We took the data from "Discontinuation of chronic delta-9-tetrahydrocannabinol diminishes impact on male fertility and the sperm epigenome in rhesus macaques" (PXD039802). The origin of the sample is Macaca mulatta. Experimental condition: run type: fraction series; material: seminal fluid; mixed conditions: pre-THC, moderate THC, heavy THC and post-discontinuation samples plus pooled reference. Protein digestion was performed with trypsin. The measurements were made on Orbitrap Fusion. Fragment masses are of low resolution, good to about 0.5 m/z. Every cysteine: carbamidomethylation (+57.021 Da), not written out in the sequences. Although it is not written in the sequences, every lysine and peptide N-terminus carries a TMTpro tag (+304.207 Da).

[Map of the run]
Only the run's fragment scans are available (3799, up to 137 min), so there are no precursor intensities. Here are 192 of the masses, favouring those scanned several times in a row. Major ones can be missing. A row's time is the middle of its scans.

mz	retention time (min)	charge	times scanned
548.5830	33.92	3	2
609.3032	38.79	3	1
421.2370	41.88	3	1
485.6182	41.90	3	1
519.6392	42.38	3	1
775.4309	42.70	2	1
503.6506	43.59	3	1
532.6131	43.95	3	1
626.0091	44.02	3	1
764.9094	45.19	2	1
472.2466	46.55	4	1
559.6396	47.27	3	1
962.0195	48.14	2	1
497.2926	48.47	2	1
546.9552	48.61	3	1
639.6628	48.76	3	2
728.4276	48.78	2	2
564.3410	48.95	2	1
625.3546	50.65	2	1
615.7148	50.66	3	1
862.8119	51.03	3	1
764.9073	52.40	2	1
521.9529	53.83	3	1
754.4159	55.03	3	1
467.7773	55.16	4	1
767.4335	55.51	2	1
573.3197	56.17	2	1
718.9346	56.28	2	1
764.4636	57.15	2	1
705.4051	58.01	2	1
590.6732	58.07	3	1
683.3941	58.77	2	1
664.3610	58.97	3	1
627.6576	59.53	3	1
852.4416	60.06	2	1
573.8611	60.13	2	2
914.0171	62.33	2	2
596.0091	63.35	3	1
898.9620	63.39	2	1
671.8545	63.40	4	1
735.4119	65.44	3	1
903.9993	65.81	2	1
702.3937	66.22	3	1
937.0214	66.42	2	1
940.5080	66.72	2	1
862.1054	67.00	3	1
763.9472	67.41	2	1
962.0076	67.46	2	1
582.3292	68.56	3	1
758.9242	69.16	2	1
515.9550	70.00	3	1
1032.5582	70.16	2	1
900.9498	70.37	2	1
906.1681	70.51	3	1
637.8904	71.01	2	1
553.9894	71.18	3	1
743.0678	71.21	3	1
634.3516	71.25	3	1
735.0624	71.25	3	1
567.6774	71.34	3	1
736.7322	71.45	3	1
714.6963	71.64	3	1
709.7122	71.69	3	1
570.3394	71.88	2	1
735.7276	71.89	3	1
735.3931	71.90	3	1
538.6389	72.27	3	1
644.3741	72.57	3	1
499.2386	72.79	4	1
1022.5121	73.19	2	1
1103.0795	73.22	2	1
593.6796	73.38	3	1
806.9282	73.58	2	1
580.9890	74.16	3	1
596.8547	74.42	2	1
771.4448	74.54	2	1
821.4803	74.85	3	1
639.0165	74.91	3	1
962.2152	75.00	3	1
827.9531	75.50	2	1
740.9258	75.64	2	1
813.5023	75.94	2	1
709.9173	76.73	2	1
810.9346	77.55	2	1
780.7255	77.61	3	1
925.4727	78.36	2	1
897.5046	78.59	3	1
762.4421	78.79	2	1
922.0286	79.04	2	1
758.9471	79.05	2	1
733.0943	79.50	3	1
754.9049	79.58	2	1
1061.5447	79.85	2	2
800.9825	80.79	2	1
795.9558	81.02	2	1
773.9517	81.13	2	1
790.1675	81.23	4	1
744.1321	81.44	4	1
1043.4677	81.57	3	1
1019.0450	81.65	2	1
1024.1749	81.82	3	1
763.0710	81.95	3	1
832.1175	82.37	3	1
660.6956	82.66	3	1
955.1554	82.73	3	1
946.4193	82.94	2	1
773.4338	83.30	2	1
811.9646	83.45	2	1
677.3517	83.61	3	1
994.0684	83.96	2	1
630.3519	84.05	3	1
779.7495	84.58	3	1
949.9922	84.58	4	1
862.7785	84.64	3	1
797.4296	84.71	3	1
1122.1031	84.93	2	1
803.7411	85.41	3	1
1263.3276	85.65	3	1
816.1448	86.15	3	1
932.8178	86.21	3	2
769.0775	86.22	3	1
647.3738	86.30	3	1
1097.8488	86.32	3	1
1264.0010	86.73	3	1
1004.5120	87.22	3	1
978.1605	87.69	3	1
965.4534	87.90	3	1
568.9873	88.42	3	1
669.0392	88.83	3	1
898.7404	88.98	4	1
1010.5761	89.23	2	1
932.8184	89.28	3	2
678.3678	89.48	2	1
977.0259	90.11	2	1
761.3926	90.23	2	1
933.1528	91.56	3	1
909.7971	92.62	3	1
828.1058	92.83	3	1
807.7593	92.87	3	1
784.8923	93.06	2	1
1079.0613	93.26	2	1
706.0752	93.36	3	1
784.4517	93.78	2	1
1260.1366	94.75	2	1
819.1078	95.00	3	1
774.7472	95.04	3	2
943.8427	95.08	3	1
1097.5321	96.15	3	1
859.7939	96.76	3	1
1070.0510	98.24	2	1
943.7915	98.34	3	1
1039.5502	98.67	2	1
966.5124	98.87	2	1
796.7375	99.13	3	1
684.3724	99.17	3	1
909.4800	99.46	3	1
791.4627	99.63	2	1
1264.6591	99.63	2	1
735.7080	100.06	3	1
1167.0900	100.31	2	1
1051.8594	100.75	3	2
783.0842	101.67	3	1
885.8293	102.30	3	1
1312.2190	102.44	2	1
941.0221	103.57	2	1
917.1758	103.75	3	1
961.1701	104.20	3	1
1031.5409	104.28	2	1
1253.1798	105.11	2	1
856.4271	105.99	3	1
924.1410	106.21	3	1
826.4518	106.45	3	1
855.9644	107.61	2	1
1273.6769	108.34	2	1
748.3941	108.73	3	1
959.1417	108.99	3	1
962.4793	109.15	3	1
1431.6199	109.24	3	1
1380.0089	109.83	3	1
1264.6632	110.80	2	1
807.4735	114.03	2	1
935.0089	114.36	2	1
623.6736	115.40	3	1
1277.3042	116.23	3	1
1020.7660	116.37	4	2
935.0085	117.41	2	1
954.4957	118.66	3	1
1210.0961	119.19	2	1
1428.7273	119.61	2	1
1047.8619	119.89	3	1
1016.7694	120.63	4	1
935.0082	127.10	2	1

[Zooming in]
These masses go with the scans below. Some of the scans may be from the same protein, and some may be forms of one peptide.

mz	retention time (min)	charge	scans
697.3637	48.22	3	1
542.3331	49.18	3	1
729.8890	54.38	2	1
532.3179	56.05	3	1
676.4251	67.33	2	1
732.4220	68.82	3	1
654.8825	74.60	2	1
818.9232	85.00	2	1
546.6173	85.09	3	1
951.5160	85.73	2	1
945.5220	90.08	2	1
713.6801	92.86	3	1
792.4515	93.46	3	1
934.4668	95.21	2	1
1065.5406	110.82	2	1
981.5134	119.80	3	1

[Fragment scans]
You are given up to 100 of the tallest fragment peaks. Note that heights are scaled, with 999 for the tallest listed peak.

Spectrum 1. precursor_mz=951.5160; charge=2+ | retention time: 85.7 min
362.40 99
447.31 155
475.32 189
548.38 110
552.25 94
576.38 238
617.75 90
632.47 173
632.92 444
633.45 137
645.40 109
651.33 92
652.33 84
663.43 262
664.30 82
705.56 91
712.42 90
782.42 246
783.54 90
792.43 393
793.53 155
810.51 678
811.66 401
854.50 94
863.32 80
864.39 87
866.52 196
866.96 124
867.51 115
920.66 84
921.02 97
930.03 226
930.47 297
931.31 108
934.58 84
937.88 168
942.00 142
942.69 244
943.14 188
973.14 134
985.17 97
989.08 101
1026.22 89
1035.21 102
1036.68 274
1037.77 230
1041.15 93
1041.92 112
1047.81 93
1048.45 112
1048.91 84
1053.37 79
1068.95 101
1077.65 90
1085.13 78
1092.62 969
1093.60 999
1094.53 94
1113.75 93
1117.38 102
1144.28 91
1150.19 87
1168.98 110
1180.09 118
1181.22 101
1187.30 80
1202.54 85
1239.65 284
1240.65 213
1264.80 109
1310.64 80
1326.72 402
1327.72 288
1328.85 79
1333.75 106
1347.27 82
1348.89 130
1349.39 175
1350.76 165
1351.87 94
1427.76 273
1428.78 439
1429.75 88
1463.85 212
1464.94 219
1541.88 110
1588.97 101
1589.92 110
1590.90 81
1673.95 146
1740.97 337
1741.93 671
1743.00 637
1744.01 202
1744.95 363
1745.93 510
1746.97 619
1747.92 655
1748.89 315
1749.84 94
What each peak is: y4 (552.25), y5 +V (651.33), y7 +NT (866.52), y9 +PE (1092.62), y10 +F (1239.65), y11 +S (1326.72), y12 +T (1427.76), b1 +G (362.40), b2 +L (475.32), b3 +T (576.38), b4 +S (663.43), b5 +F (810.51), b7 +PE (1036.68), b10 +NTV (1350.76), b11 +I (1463.85), b4-H2O (645.40), b5-H2O (792.43), b10-NH3 (1333.75), a2 (447.31), a3 (548.38), a5 (782.42), precursor-H2O++ (942.69), b4 isotope (664.30), b5-H2O isotope (793.53), b5 isotope (811.66), b7 isotope (1037.77), y10 isotope (1240.65), y11 isotope (1327.72), b10 isotope (1351.87), b11 isotope (1464.94)
ID: GLTSFPENTVITYR 99%

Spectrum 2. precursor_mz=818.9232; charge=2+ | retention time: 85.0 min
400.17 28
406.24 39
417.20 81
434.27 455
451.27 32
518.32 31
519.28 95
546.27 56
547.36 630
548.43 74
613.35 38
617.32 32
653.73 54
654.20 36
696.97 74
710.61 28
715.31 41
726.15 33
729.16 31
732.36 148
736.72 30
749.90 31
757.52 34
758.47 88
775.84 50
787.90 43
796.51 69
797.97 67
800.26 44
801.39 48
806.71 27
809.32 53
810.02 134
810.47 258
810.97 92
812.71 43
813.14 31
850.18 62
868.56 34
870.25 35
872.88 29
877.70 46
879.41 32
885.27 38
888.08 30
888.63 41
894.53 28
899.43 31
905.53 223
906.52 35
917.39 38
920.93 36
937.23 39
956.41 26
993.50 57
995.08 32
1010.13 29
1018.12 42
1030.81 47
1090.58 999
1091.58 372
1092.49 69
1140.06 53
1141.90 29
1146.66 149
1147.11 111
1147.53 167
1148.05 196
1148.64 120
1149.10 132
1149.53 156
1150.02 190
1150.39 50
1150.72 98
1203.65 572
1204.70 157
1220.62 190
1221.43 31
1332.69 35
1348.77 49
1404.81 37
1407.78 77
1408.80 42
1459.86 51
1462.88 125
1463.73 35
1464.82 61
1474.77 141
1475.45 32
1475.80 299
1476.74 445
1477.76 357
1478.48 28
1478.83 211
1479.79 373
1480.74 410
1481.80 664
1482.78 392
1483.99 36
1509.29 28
What each peak is: y3 +QNR (417.20), y4 +E (546.27), y5 +W (732.36), y6 +F (879.41), y7 +N (993.50), y8 +P (1090.58), y9 +L (1203.65), b1 +E (434.27), b2 +L (547.36), b4 +PN (758.47), b5 +F (905.53), b7 +WE (1220.62), b8 +Q (1348.77), b9 +N (1462.88), y3-NH3 (400.17), y5-NH3 (715.31), a1 (406.24), a2 (519.28), precursor-H2O++ (810.02), b2 isotope (548.43), b5 isotope (906.52), y9 isotope (1204.70), b7 isotope (1221.43), b9 isotope (1463.73)
ID: ELPNFWEQNR 99%

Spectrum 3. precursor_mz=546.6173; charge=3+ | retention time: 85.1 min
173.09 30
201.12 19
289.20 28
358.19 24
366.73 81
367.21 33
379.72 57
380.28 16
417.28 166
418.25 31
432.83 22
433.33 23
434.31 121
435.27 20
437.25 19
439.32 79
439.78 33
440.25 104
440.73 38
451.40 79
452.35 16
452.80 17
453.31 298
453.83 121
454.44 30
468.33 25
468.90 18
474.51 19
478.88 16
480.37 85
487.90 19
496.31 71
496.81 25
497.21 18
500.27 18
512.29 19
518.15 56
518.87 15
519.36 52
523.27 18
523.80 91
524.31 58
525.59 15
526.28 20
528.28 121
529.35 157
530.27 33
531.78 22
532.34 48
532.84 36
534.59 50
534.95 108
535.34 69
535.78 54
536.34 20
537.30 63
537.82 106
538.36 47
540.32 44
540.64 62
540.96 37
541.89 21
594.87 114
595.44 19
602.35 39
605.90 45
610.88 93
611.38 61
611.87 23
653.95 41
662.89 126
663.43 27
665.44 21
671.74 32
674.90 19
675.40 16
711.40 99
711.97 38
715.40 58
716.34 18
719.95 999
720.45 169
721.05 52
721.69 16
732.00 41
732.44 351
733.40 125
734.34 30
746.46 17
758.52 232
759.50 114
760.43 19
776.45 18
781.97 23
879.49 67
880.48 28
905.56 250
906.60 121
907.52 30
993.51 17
What each peak is: y2 +NR (289.20), y3 +Q (417.28), y5 +WE (732.44), y5++ (366.73), y6 +F (879.49), y6++ (440.25), y7 +N (993.51), b1 +E (434.31), b4 +LPN (758.52), b5 +F (905.56), b5++ (453.31), b7++ +WE (610.88), y4-H2O (528.28), b2-H2O or y4-NH3 (529.35), y3 isotope (418.25), b1 isotope (435.27), y5 isotope (733.40), b4 isotope (759.50), y6 isotope (880.48), b5 isotope (906.60)
ID: ELPNFWEQNR at M+1 98%

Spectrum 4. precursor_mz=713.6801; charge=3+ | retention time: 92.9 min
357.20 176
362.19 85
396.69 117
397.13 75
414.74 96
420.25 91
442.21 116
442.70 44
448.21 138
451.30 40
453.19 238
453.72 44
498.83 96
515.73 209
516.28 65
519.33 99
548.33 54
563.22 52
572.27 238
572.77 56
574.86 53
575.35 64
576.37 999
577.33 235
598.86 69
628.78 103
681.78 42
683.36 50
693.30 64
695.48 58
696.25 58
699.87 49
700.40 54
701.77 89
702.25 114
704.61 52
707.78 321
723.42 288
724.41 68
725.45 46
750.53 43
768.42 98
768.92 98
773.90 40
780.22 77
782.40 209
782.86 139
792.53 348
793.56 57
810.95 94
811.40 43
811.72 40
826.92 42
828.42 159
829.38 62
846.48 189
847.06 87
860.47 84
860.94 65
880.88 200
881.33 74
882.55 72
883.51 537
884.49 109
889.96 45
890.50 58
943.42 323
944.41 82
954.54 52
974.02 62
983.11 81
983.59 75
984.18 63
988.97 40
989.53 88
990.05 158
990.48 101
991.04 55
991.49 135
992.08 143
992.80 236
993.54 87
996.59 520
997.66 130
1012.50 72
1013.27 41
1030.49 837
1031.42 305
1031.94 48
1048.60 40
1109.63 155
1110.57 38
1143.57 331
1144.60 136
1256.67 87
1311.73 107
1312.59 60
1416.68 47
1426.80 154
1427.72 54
What each peak is: y3 +SWR (448.21), y4 +A (519.33), y6++ +HG (357.20), y7 +D (828.42), y7++ (414.74), y8 +D (943.42), y9 +S (1030.49), y9++ (515.73), y10 +L (1143.57), y10++ (572.27), y11 +L (1256.67), y11++ (628.78), y12 +C (1416.68), y15++ +GVF (860.47), b1 +D (420.25), b4 +GVF (723.42), b5 +C (883.51), b6 +L (996.59), b7 +L (1109.63), b8++ +S (598.86), b9 +D (1311.73), b10 +D (1426.80), b12++ +HG (810.95), b13++ +A (846.48), b14++ +S (889.96), b15++ +W (983.11), y9-H2O (1012.50), a3 (548.33), y5 or b3 (576.37), y13++ or b11++ (782.40), precursor-H2O+++ (707.78), b4 isotope (724.41), y7 isotope (829.38), b5 isotope (884.49), y8 isotope (944.41), b6 isotope (997.66), y9 isotope (1031.42), b7 isotope (1110.57), y10 isotope (1144.60), b9 isotope (1312.59), b10 isotope (1427.72)
ID: DGVFCLLSDDHGASWR 99%

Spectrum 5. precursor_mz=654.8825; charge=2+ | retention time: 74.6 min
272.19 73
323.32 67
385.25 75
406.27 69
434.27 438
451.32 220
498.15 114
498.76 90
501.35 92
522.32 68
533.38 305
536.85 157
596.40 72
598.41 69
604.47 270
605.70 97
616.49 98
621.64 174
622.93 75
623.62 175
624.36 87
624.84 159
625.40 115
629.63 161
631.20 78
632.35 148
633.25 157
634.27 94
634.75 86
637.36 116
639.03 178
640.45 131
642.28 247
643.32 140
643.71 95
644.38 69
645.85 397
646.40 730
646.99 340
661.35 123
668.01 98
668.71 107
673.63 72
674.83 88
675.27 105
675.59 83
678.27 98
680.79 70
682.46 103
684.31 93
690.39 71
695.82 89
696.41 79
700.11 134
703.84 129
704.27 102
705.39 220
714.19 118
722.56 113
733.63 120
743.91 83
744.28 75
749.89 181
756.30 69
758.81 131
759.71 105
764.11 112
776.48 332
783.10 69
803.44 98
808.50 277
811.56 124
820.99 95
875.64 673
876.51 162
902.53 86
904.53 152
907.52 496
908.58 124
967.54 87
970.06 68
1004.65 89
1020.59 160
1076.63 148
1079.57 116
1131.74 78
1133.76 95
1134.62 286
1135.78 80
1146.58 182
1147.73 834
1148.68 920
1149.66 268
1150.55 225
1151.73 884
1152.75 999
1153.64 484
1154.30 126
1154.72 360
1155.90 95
What each peak is: y4 (501.35), y6 +GF (705.39), y7 +A (776.48), y8 +V (875.64), b1 +E (434.27), b2 +V (533.38), b3 +A (604.47), b4 +G (661.35), b5 +F (808.50), b6 +V (907.52), b7 +L (1020.59), b8 +N (1134.62), y2-NH3 (272.19), y3-NH3 (385.25), a1 (406.27), precursor-H2O++ (645.85), y8 isotope (876.51), b6 isotope (908.58), b8 isotope (1135.78)
ID: EVAGFVLNR 99%

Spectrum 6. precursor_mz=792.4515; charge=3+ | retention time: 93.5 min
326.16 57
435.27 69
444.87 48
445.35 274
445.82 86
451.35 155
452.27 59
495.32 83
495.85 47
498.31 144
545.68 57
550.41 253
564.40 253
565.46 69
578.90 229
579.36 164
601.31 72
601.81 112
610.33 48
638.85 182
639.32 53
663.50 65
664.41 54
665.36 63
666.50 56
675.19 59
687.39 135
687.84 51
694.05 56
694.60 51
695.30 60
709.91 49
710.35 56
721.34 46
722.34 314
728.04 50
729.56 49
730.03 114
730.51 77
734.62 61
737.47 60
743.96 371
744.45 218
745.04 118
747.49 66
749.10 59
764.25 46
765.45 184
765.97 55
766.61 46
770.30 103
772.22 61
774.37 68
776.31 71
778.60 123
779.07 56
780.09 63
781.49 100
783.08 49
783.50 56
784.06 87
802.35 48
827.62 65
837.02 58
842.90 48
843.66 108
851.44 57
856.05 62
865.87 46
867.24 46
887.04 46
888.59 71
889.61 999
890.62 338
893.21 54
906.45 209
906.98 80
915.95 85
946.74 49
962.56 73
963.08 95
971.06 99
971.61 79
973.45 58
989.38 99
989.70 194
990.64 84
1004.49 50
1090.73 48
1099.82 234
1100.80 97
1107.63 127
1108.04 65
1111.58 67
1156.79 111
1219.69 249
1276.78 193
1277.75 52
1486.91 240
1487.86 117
What each peak is: y1 +K (451.35), y2 +L (564.40), y3 +V (663.50), y5 +PE (889.61), y5++ (445.35), y7 +PI (1099.82), y7++ (550.41), y8 +G (1156.79), y8++ (578.90), y10++ +TE (694.05), y12++ +AV (779.07), y13++ +P (827.62), y14++ +M (893.21), b4 (722.34), b7 +PAV (989.70), b7++ (495.32), b8 +T (1090.73), b9 +E (1219.69), b10 +G (1276.78), b10++ (638.85), b11++ +P (687.39), b12 +I (1486.91), b15++ +PEV (906.45), b16++ +L (963.08), b7-H2O (971.61), y1 isotope (452.27), y2 isotope (565.46), b7 isotope (990.64), y7 isotope (1100.80), b10 isotope (1277.75), b12 isotope (1487.86)
ID: SQAMPAVTEGPIPEVLK 99%

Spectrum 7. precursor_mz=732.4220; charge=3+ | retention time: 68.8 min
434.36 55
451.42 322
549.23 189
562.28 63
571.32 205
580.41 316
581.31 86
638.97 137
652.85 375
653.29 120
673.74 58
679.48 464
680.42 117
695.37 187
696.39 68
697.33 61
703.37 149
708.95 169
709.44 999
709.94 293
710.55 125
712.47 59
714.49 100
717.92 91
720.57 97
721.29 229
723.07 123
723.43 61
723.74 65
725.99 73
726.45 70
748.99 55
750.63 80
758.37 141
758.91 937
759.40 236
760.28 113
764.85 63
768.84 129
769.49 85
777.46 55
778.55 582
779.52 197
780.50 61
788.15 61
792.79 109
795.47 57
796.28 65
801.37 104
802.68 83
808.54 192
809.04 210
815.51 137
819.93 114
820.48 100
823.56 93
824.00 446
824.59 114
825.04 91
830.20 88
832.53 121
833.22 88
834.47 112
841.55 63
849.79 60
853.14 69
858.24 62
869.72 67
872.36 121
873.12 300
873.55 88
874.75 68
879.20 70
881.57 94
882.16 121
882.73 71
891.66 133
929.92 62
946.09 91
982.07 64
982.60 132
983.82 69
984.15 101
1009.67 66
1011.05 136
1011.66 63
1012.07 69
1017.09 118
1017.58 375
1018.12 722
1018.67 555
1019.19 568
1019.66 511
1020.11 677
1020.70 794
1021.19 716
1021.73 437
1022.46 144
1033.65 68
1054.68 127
What each peak is: y1 +K (451.42), y2 +E (580.41), y3 +V (679.48), y4 +V (778.55), y5 +I (891.66), y6 +Y (1054.68), y8++ +CK (824.00), y9++ +D (881.57), b2 +ED (549.23), b4++ +CK (571.32), b5++ +Y (652.85), b7++ +IV (758.91), b8++ +V (808.54), b9++ +E (873.12), b6++ or b3 (709.44), y2 isotope (581.31), y3 isotope (680.42), y4 isotope (779.52)
ID: EDCKYIVVEK 99%

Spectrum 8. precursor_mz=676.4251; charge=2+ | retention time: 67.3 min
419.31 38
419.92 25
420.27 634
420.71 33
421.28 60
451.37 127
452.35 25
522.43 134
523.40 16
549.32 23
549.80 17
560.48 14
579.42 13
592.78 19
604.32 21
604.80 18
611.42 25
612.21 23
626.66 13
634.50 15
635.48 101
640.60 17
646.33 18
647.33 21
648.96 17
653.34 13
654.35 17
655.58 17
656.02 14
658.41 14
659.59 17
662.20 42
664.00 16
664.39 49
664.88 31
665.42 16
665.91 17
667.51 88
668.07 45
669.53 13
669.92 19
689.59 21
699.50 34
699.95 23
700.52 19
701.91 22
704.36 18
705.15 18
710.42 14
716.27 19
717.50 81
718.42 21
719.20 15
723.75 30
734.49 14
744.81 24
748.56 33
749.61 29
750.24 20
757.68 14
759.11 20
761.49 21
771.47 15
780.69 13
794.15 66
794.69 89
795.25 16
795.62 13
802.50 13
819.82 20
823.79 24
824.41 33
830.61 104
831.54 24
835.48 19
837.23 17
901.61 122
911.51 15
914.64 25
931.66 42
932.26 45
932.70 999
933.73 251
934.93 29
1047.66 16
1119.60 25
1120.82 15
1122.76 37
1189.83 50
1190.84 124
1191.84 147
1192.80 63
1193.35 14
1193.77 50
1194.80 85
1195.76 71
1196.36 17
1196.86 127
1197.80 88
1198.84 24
What each peak is: y1 +K (451.37), y2 +A (522.43), y3 +L (635.48), y4 +L (748.56), y6 +PS (932.70), b1 +D (420.27), b3 +PS (604.32), b4 +L (717.50), b5 +L (830.61), b6 +A (901.61), y6-H2O (914.64), b4-H2O (699.50), precursor-H2O++ (667.51), y1 isotope (452.35), y2 isotope (523.40), b4 isotope (718.42), b5 isotope (831.54), y6 isotope (933.73)
ID: DPSLLAK 99%

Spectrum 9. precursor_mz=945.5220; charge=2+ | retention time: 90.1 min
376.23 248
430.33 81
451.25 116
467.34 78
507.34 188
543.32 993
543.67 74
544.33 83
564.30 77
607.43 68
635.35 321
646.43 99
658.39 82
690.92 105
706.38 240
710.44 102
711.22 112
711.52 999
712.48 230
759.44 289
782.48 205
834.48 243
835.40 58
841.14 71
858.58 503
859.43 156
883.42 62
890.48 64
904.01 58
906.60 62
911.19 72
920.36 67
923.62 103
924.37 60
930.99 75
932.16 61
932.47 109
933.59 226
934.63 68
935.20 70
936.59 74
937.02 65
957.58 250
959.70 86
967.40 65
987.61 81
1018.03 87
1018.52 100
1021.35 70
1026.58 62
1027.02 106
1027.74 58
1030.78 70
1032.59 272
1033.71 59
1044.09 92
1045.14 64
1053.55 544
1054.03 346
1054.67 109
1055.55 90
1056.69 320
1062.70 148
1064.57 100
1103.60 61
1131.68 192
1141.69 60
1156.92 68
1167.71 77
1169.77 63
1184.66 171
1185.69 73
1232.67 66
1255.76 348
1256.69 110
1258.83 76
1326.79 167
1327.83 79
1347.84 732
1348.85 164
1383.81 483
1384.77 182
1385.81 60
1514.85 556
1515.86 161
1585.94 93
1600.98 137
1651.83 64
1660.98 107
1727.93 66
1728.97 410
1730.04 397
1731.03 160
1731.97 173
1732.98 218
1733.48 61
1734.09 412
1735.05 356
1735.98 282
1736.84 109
What each peak is: y4 (430.33), y5 +L (543.32), y6 +D (658.39), y7 +T (759.44), y8 +V (858.58), y9 +V (957.58), y10 +V (1056.69), y11 +Q (1184.66), y12 +A (1255.76), y13 +A (1326.79), y14 +G (1383.81), y15 +M (1514.85), b1 +A (376.23), b2 +M (507.34), b3 +G (564.30), b4 +A (635.35), b5 +A (706.38), b6 +Q (834.48), b7 +V (933.59), b8 +V (1032.59), b9 +V (1131.68), b10 +T (1232.67), b11 +D (1347.84), y11-NH3 (1167.71), b14-H2O (1600.98), a4 (607.43), a9 (1103.60), precursor-H2O++ (936.59), b6 isotope (835.40), y8 isotope (859.43), b7 isotope (934.63), b8 isotope (1033.71), y11 isotope (1185.69), y12 isotope (1256.69), y13 isotope (1327.83), b11 isotope (1348.85), y14 isotope (1384.77), y15 isotope (1515.86)
ID: AMGAAQVVVTDLSAPR 99%

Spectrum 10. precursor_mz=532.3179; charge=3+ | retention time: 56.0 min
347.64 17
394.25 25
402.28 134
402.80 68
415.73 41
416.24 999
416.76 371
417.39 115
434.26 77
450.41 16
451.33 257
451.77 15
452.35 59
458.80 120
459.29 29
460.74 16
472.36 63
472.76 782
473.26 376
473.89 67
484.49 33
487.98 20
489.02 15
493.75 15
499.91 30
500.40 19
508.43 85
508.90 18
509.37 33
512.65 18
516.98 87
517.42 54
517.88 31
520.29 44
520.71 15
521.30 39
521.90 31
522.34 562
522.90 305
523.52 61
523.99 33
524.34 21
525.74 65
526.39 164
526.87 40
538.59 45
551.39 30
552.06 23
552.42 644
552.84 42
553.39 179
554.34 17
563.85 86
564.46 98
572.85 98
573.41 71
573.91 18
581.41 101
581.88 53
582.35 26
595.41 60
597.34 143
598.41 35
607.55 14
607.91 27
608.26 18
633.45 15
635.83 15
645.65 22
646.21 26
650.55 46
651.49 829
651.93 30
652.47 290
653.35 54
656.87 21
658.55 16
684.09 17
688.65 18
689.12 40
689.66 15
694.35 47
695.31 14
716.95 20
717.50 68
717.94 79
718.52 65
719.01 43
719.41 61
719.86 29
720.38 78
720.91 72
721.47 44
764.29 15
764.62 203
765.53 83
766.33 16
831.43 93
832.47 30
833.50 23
What each peak is: y1 +K (451.33), y2 +T (552.42), y3 +V (651.49), y4 +I (764.62), y7++ +YPH (581.41), b1 +E (434.26), b2 +Y (597.34), b3 +P (694.35), b4 +H (831.43), b4++ (416.24), b5++ +I (472.76), b6++ +V (522.34), b7-H2O++ (563.85), precursor-H2O+++ (526.39), b2 isotope (598.41), b3 isotope (695.31), y4 isotope (765.53), b4 isotope (832.47)
ID: EYPHIVTK 99%

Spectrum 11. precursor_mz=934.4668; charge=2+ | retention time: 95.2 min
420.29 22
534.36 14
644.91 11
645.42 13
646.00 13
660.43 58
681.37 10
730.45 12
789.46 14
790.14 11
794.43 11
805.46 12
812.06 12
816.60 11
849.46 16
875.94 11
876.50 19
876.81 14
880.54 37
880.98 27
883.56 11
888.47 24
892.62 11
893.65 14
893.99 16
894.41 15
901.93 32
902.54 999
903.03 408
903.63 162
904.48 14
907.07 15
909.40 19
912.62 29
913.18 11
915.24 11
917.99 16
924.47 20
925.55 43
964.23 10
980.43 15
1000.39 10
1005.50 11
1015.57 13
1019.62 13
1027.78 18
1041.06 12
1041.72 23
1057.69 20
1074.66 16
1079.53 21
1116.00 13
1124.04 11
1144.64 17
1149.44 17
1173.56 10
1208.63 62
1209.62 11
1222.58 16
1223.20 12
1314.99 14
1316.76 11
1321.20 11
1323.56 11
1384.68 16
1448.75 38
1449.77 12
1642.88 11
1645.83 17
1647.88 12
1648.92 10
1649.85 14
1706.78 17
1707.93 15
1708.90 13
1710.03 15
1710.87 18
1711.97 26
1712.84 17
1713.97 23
What each peak is: y5 (660.43), y7 +VE (888.47), y11 (1448.75), b1 +D (420.29), b6 (1079.53), b7 +E (1208.63), precursor-H2O++ (925.55), b7 isotope (1209.62), y11 isotope (1449.77)
ID: DNM(ox)LWVEWTTPR 90%

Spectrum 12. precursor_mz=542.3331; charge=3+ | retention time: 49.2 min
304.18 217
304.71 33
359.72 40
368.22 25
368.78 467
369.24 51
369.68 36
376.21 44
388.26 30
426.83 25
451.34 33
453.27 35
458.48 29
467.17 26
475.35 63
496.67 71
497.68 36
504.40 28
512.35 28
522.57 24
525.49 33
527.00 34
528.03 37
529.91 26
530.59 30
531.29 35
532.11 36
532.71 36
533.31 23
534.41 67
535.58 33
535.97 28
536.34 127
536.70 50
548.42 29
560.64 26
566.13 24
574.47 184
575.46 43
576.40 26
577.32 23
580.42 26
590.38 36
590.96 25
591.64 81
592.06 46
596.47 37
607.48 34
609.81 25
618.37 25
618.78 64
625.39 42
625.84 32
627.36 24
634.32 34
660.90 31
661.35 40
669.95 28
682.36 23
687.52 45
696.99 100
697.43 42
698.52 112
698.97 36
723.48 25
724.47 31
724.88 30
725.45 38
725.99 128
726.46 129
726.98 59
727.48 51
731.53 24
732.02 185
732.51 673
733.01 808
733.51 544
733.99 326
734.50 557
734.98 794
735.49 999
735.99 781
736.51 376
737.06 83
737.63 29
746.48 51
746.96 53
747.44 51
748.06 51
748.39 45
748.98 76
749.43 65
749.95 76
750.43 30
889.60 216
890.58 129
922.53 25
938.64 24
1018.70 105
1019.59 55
What each peak is: y2 +KR (607.48), y2++ (304.18), y3 +E (736.51), y3++ (368.78), y5 +SD (938.64), b2 +AV (475.35), b3 +V (574.47), b4 +L (687.52), b6 +SD (889.60), b7 +E (1018.70), b8++ +K (725.99), precursor-H2O+++ (536.34), b3 isotope (575.46), b6 isotope (890.58), b7 isotope (1019.59)
ID: AVVLSDEKR 98%

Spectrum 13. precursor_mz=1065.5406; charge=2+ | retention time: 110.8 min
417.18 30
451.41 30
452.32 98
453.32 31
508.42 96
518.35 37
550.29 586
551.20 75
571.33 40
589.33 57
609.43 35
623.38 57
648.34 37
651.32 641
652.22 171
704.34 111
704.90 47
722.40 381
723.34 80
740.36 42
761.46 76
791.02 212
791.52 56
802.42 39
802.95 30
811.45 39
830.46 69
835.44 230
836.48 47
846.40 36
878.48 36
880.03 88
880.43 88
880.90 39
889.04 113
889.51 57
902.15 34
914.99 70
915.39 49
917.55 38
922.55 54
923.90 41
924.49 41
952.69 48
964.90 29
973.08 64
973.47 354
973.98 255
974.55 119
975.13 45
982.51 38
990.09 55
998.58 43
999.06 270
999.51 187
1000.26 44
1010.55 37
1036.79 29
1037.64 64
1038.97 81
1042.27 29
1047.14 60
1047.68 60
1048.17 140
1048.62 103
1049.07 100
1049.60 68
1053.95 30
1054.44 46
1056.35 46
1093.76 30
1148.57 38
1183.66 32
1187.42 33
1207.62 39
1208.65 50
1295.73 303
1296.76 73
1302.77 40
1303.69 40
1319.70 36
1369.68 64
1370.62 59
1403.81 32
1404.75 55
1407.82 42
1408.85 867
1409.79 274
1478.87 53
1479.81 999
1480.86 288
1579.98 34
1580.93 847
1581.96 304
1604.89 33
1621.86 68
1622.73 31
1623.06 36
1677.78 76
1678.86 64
What each peak is: y5 (550.29), y6 +T (651.32), y7 +A (722.40), y8 +I (835.44), y12 (1369.68), b3 +TEI (648.34), b4 +I (761.46), b8 (1295.73), b9 +I (1408.85), b10 +A (1479.81), b11 +T (1580.93), y7-H2O (704.34), y5 isotope (551.20), y6 isotope (652.22), y7 isotope (723.34), y8 isotope (836.48), b8 isotope (1296.76), y12 isotope (1370.62), b9 isotope (1409.79), b10 isotope (1480.86), b11 isotope (1581.96)
ID: TEIICCTLIATPVGYD 99%

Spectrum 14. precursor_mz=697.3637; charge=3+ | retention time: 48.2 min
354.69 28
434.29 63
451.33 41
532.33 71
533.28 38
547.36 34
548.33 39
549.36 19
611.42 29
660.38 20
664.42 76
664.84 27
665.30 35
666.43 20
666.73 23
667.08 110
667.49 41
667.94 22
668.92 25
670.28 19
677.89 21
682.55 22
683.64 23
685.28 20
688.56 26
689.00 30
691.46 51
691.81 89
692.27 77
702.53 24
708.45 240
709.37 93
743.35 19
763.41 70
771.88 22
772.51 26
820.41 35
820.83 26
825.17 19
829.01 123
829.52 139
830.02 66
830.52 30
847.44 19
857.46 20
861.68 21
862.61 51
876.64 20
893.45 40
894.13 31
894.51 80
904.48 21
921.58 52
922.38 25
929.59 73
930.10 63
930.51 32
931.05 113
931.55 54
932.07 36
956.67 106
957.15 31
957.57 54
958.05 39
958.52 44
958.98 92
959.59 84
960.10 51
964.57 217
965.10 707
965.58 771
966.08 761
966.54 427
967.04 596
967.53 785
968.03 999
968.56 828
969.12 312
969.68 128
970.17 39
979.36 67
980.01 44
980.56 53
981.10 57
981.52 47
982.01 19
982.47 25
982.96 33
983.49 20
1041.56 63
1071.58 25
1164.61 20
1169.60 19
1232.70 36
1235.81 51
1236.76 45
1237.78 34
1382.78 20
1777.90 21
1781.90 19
What each peak is: y1 +K (451.33), y2 +C (611.42), y3 +P (708.45), y5 +GR (921.58), y8++ +MFQ (664.42), y10++ +SQ (771.88), y11++ +N (829.01), b2 +EN (548.33), b4 +SQ (763.41), b5 +M (894.51), b6 +F (1041.56), b7 +Q (1169.60), b9 +GR (1382.78), y5-NH3 (904.48), b2 isotope (549.36), y3 isotope (709.37), y5 isotope (922.38)
ID: ENSQMFQGRPCK 90%

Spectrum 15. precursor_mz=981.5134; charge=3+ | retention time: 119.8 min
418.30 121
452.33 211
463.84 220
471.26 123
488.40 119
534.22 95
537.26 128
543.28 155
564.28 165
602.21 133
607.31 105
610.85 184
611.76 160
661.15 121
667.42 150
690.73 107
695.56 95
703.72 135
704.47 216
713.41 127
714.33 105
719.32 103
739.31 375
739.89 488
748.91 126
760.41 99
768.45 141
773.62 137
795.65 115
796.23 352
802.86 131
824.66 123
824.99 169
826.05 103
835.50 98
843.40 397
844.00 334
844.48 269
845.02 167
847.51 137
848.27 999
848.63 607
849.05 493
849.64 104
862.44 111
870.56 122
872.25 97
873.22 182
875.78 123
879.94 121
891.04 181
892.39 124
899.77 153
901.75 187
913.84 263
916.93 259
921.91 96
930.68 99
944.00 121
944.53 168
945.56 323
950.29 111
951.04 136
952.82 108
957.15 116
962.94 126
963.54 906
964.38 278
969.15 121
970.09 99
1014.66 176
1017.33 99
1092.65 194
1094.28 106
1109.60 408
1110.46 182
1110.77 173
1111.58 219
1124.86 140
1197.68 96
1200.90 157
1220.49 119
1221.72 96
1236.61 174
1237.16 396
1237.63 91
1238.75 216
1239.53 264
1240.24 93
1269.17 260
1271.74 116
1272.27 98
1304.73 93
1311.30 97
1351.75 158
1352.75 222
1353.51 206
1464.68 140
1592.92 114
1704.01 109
What each peak is: y4 (543.28), y6 +GI (713.41), y10 (1109.60), y11 +E (1238.75), y12 +I (1351.75), y14++ +AL (768.45), y15 +G (1592.92), b1 +L (418.30), b6 (945.56), b11++ (739.89), b12++ +L (796.23), b20++ (1200.90), b21++ +H (1269.17), b22++ +A (1304.73), b13-H2O++ (844.00), b15-H2O++ (957.15), y10 isotope (1110.46)
ID: LPDN(deam)VTFEEGALIEPLSVGIHACR 70% / LPDNVTFEEGALIEPLSVGIHACR at M+1 5% / anything else 25%
A deamidated peptide is hard to tell from a heavier isotope of the unmodified one.

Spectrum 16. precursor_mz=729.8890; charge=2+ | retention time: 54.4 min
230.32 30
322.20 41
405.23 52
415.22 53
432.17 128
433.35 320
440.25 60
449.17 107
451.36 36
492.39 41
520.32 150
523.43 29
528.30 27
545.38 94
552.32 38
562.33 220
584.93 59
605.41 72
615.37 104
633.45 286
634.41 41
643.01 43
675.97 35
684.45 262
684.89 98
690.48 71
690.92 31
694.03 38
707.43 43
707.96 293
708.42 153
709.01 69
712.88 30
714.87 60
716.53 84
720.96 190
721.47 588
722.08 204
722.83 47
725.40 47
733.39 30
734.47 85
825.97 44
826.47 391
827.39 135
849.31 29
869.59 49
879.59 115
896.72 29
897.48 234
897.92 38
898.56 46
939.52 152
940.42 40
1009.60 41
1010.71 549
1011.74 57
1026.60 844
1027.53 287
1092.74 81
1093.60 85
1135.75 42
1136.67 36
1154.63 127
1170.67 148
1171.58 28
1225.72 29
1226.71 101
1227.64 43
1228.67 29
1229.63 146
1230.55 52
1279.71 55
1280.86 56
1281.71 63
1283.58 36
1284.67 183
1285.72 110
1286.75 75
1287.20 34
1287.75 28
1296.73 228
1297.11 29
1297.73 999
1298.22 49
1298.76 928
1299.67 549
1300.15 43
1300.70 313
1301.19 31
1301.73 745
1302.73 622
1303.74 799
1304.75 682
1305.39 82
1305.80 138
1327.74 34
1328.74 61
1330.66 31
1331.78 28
What each peak is: y3 +CNR (449.17), y4 +L (562.33), y5 +Y (725.40), y6 +T (826.47), y7 +I (939.52), y8 +S (1026.60), b1 +Q (433.35), b2 +S (520.32), b3 +I (633.45), b4 +T (734.47), b5 +Y (897.48), b6 +L (1010.71), b7 +C (1170.67), b8 +N (1284.67), y3-NH3 (432.17), y4-NH3 (545.38), y5-H2O (707.43), y5-NH3 (708.42), y8-NH3 (1009.60), b3-H2O (615.37), b4-H2O (716.53), b5-H2O (879.59), a2 (492.39), a3 (605.41), a5 (869.59), precursor-H2O++ (720.96), b3 isotope (634.41), y6 isotope (827.39), y7 isotope (940.42), b6 isotope (1011.74), y8 isotope (1027.53), b7 isotope (1171.58), b8 isotope (1285.72)
ID: QSITYLCNR 99%

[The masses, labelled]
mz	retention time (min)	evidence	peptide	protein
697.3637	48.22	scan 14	ENSQMFQGRPCK	CPD
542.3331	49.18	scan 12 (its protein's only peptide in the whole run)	AVVLSDEKR	DSC3 (rests on one peptide)
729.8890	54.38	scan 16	QSITYLCNR	CD55
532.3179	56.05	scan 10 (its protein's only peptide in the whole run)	EYPHIVTK	ARSB (rests on one peptide)
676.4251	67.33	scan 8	DPSLLAK	CD55
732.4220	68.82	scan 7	EDCKYIVVEK	MSMB
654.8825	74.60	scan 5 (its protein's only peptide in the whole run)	EVAGFVLNR	CRYL1 (rests on one peptide)
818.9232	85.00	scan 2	ELPNFWEQNR	CPD
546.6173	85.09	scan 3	ELPNFWEQNR at M+1	CPD
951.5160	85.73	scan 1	GLTSFPENTVITYR	CD55
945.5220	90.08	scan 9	AMGAAQVVVTDLSAPR	SORD
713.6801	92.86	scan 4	DGVFCLLSDDHGASWR	NEU1
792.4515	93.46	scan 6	SQAMPAVTEGPIPEVLK	IFITM10
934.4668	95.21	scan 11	DNM(ox)LWVEWTTPR	IL6ST
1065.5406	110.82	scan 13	TEIICCTLIATPVGYD	MSMB
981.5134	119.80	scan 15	LPDN(deam)VTFEEGALIEPLSVGIHACR (uncertain)	SORD, if the peptide is right

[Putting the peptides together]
- Scans 1, 8 and 16: 3 peptides of Complement decay-accelerating factor (CD55, A0A1D5QPW5). These scans cover residues 46-59, 131-137 and 242-250 of its 566 residues.
- Scans 2, 3 and 14: 2 peptides of Carboxypeptidase D (CPD, A0A1D5QF46). These scans cover residues 710-721 and 773-782 of its 1378 residues.
- Scans 7 and 13: 2 peptides of Beta-microseminoprotein (MSMB, P25142). These scans cover residues 65-80 and 91-100 of its 114 residues.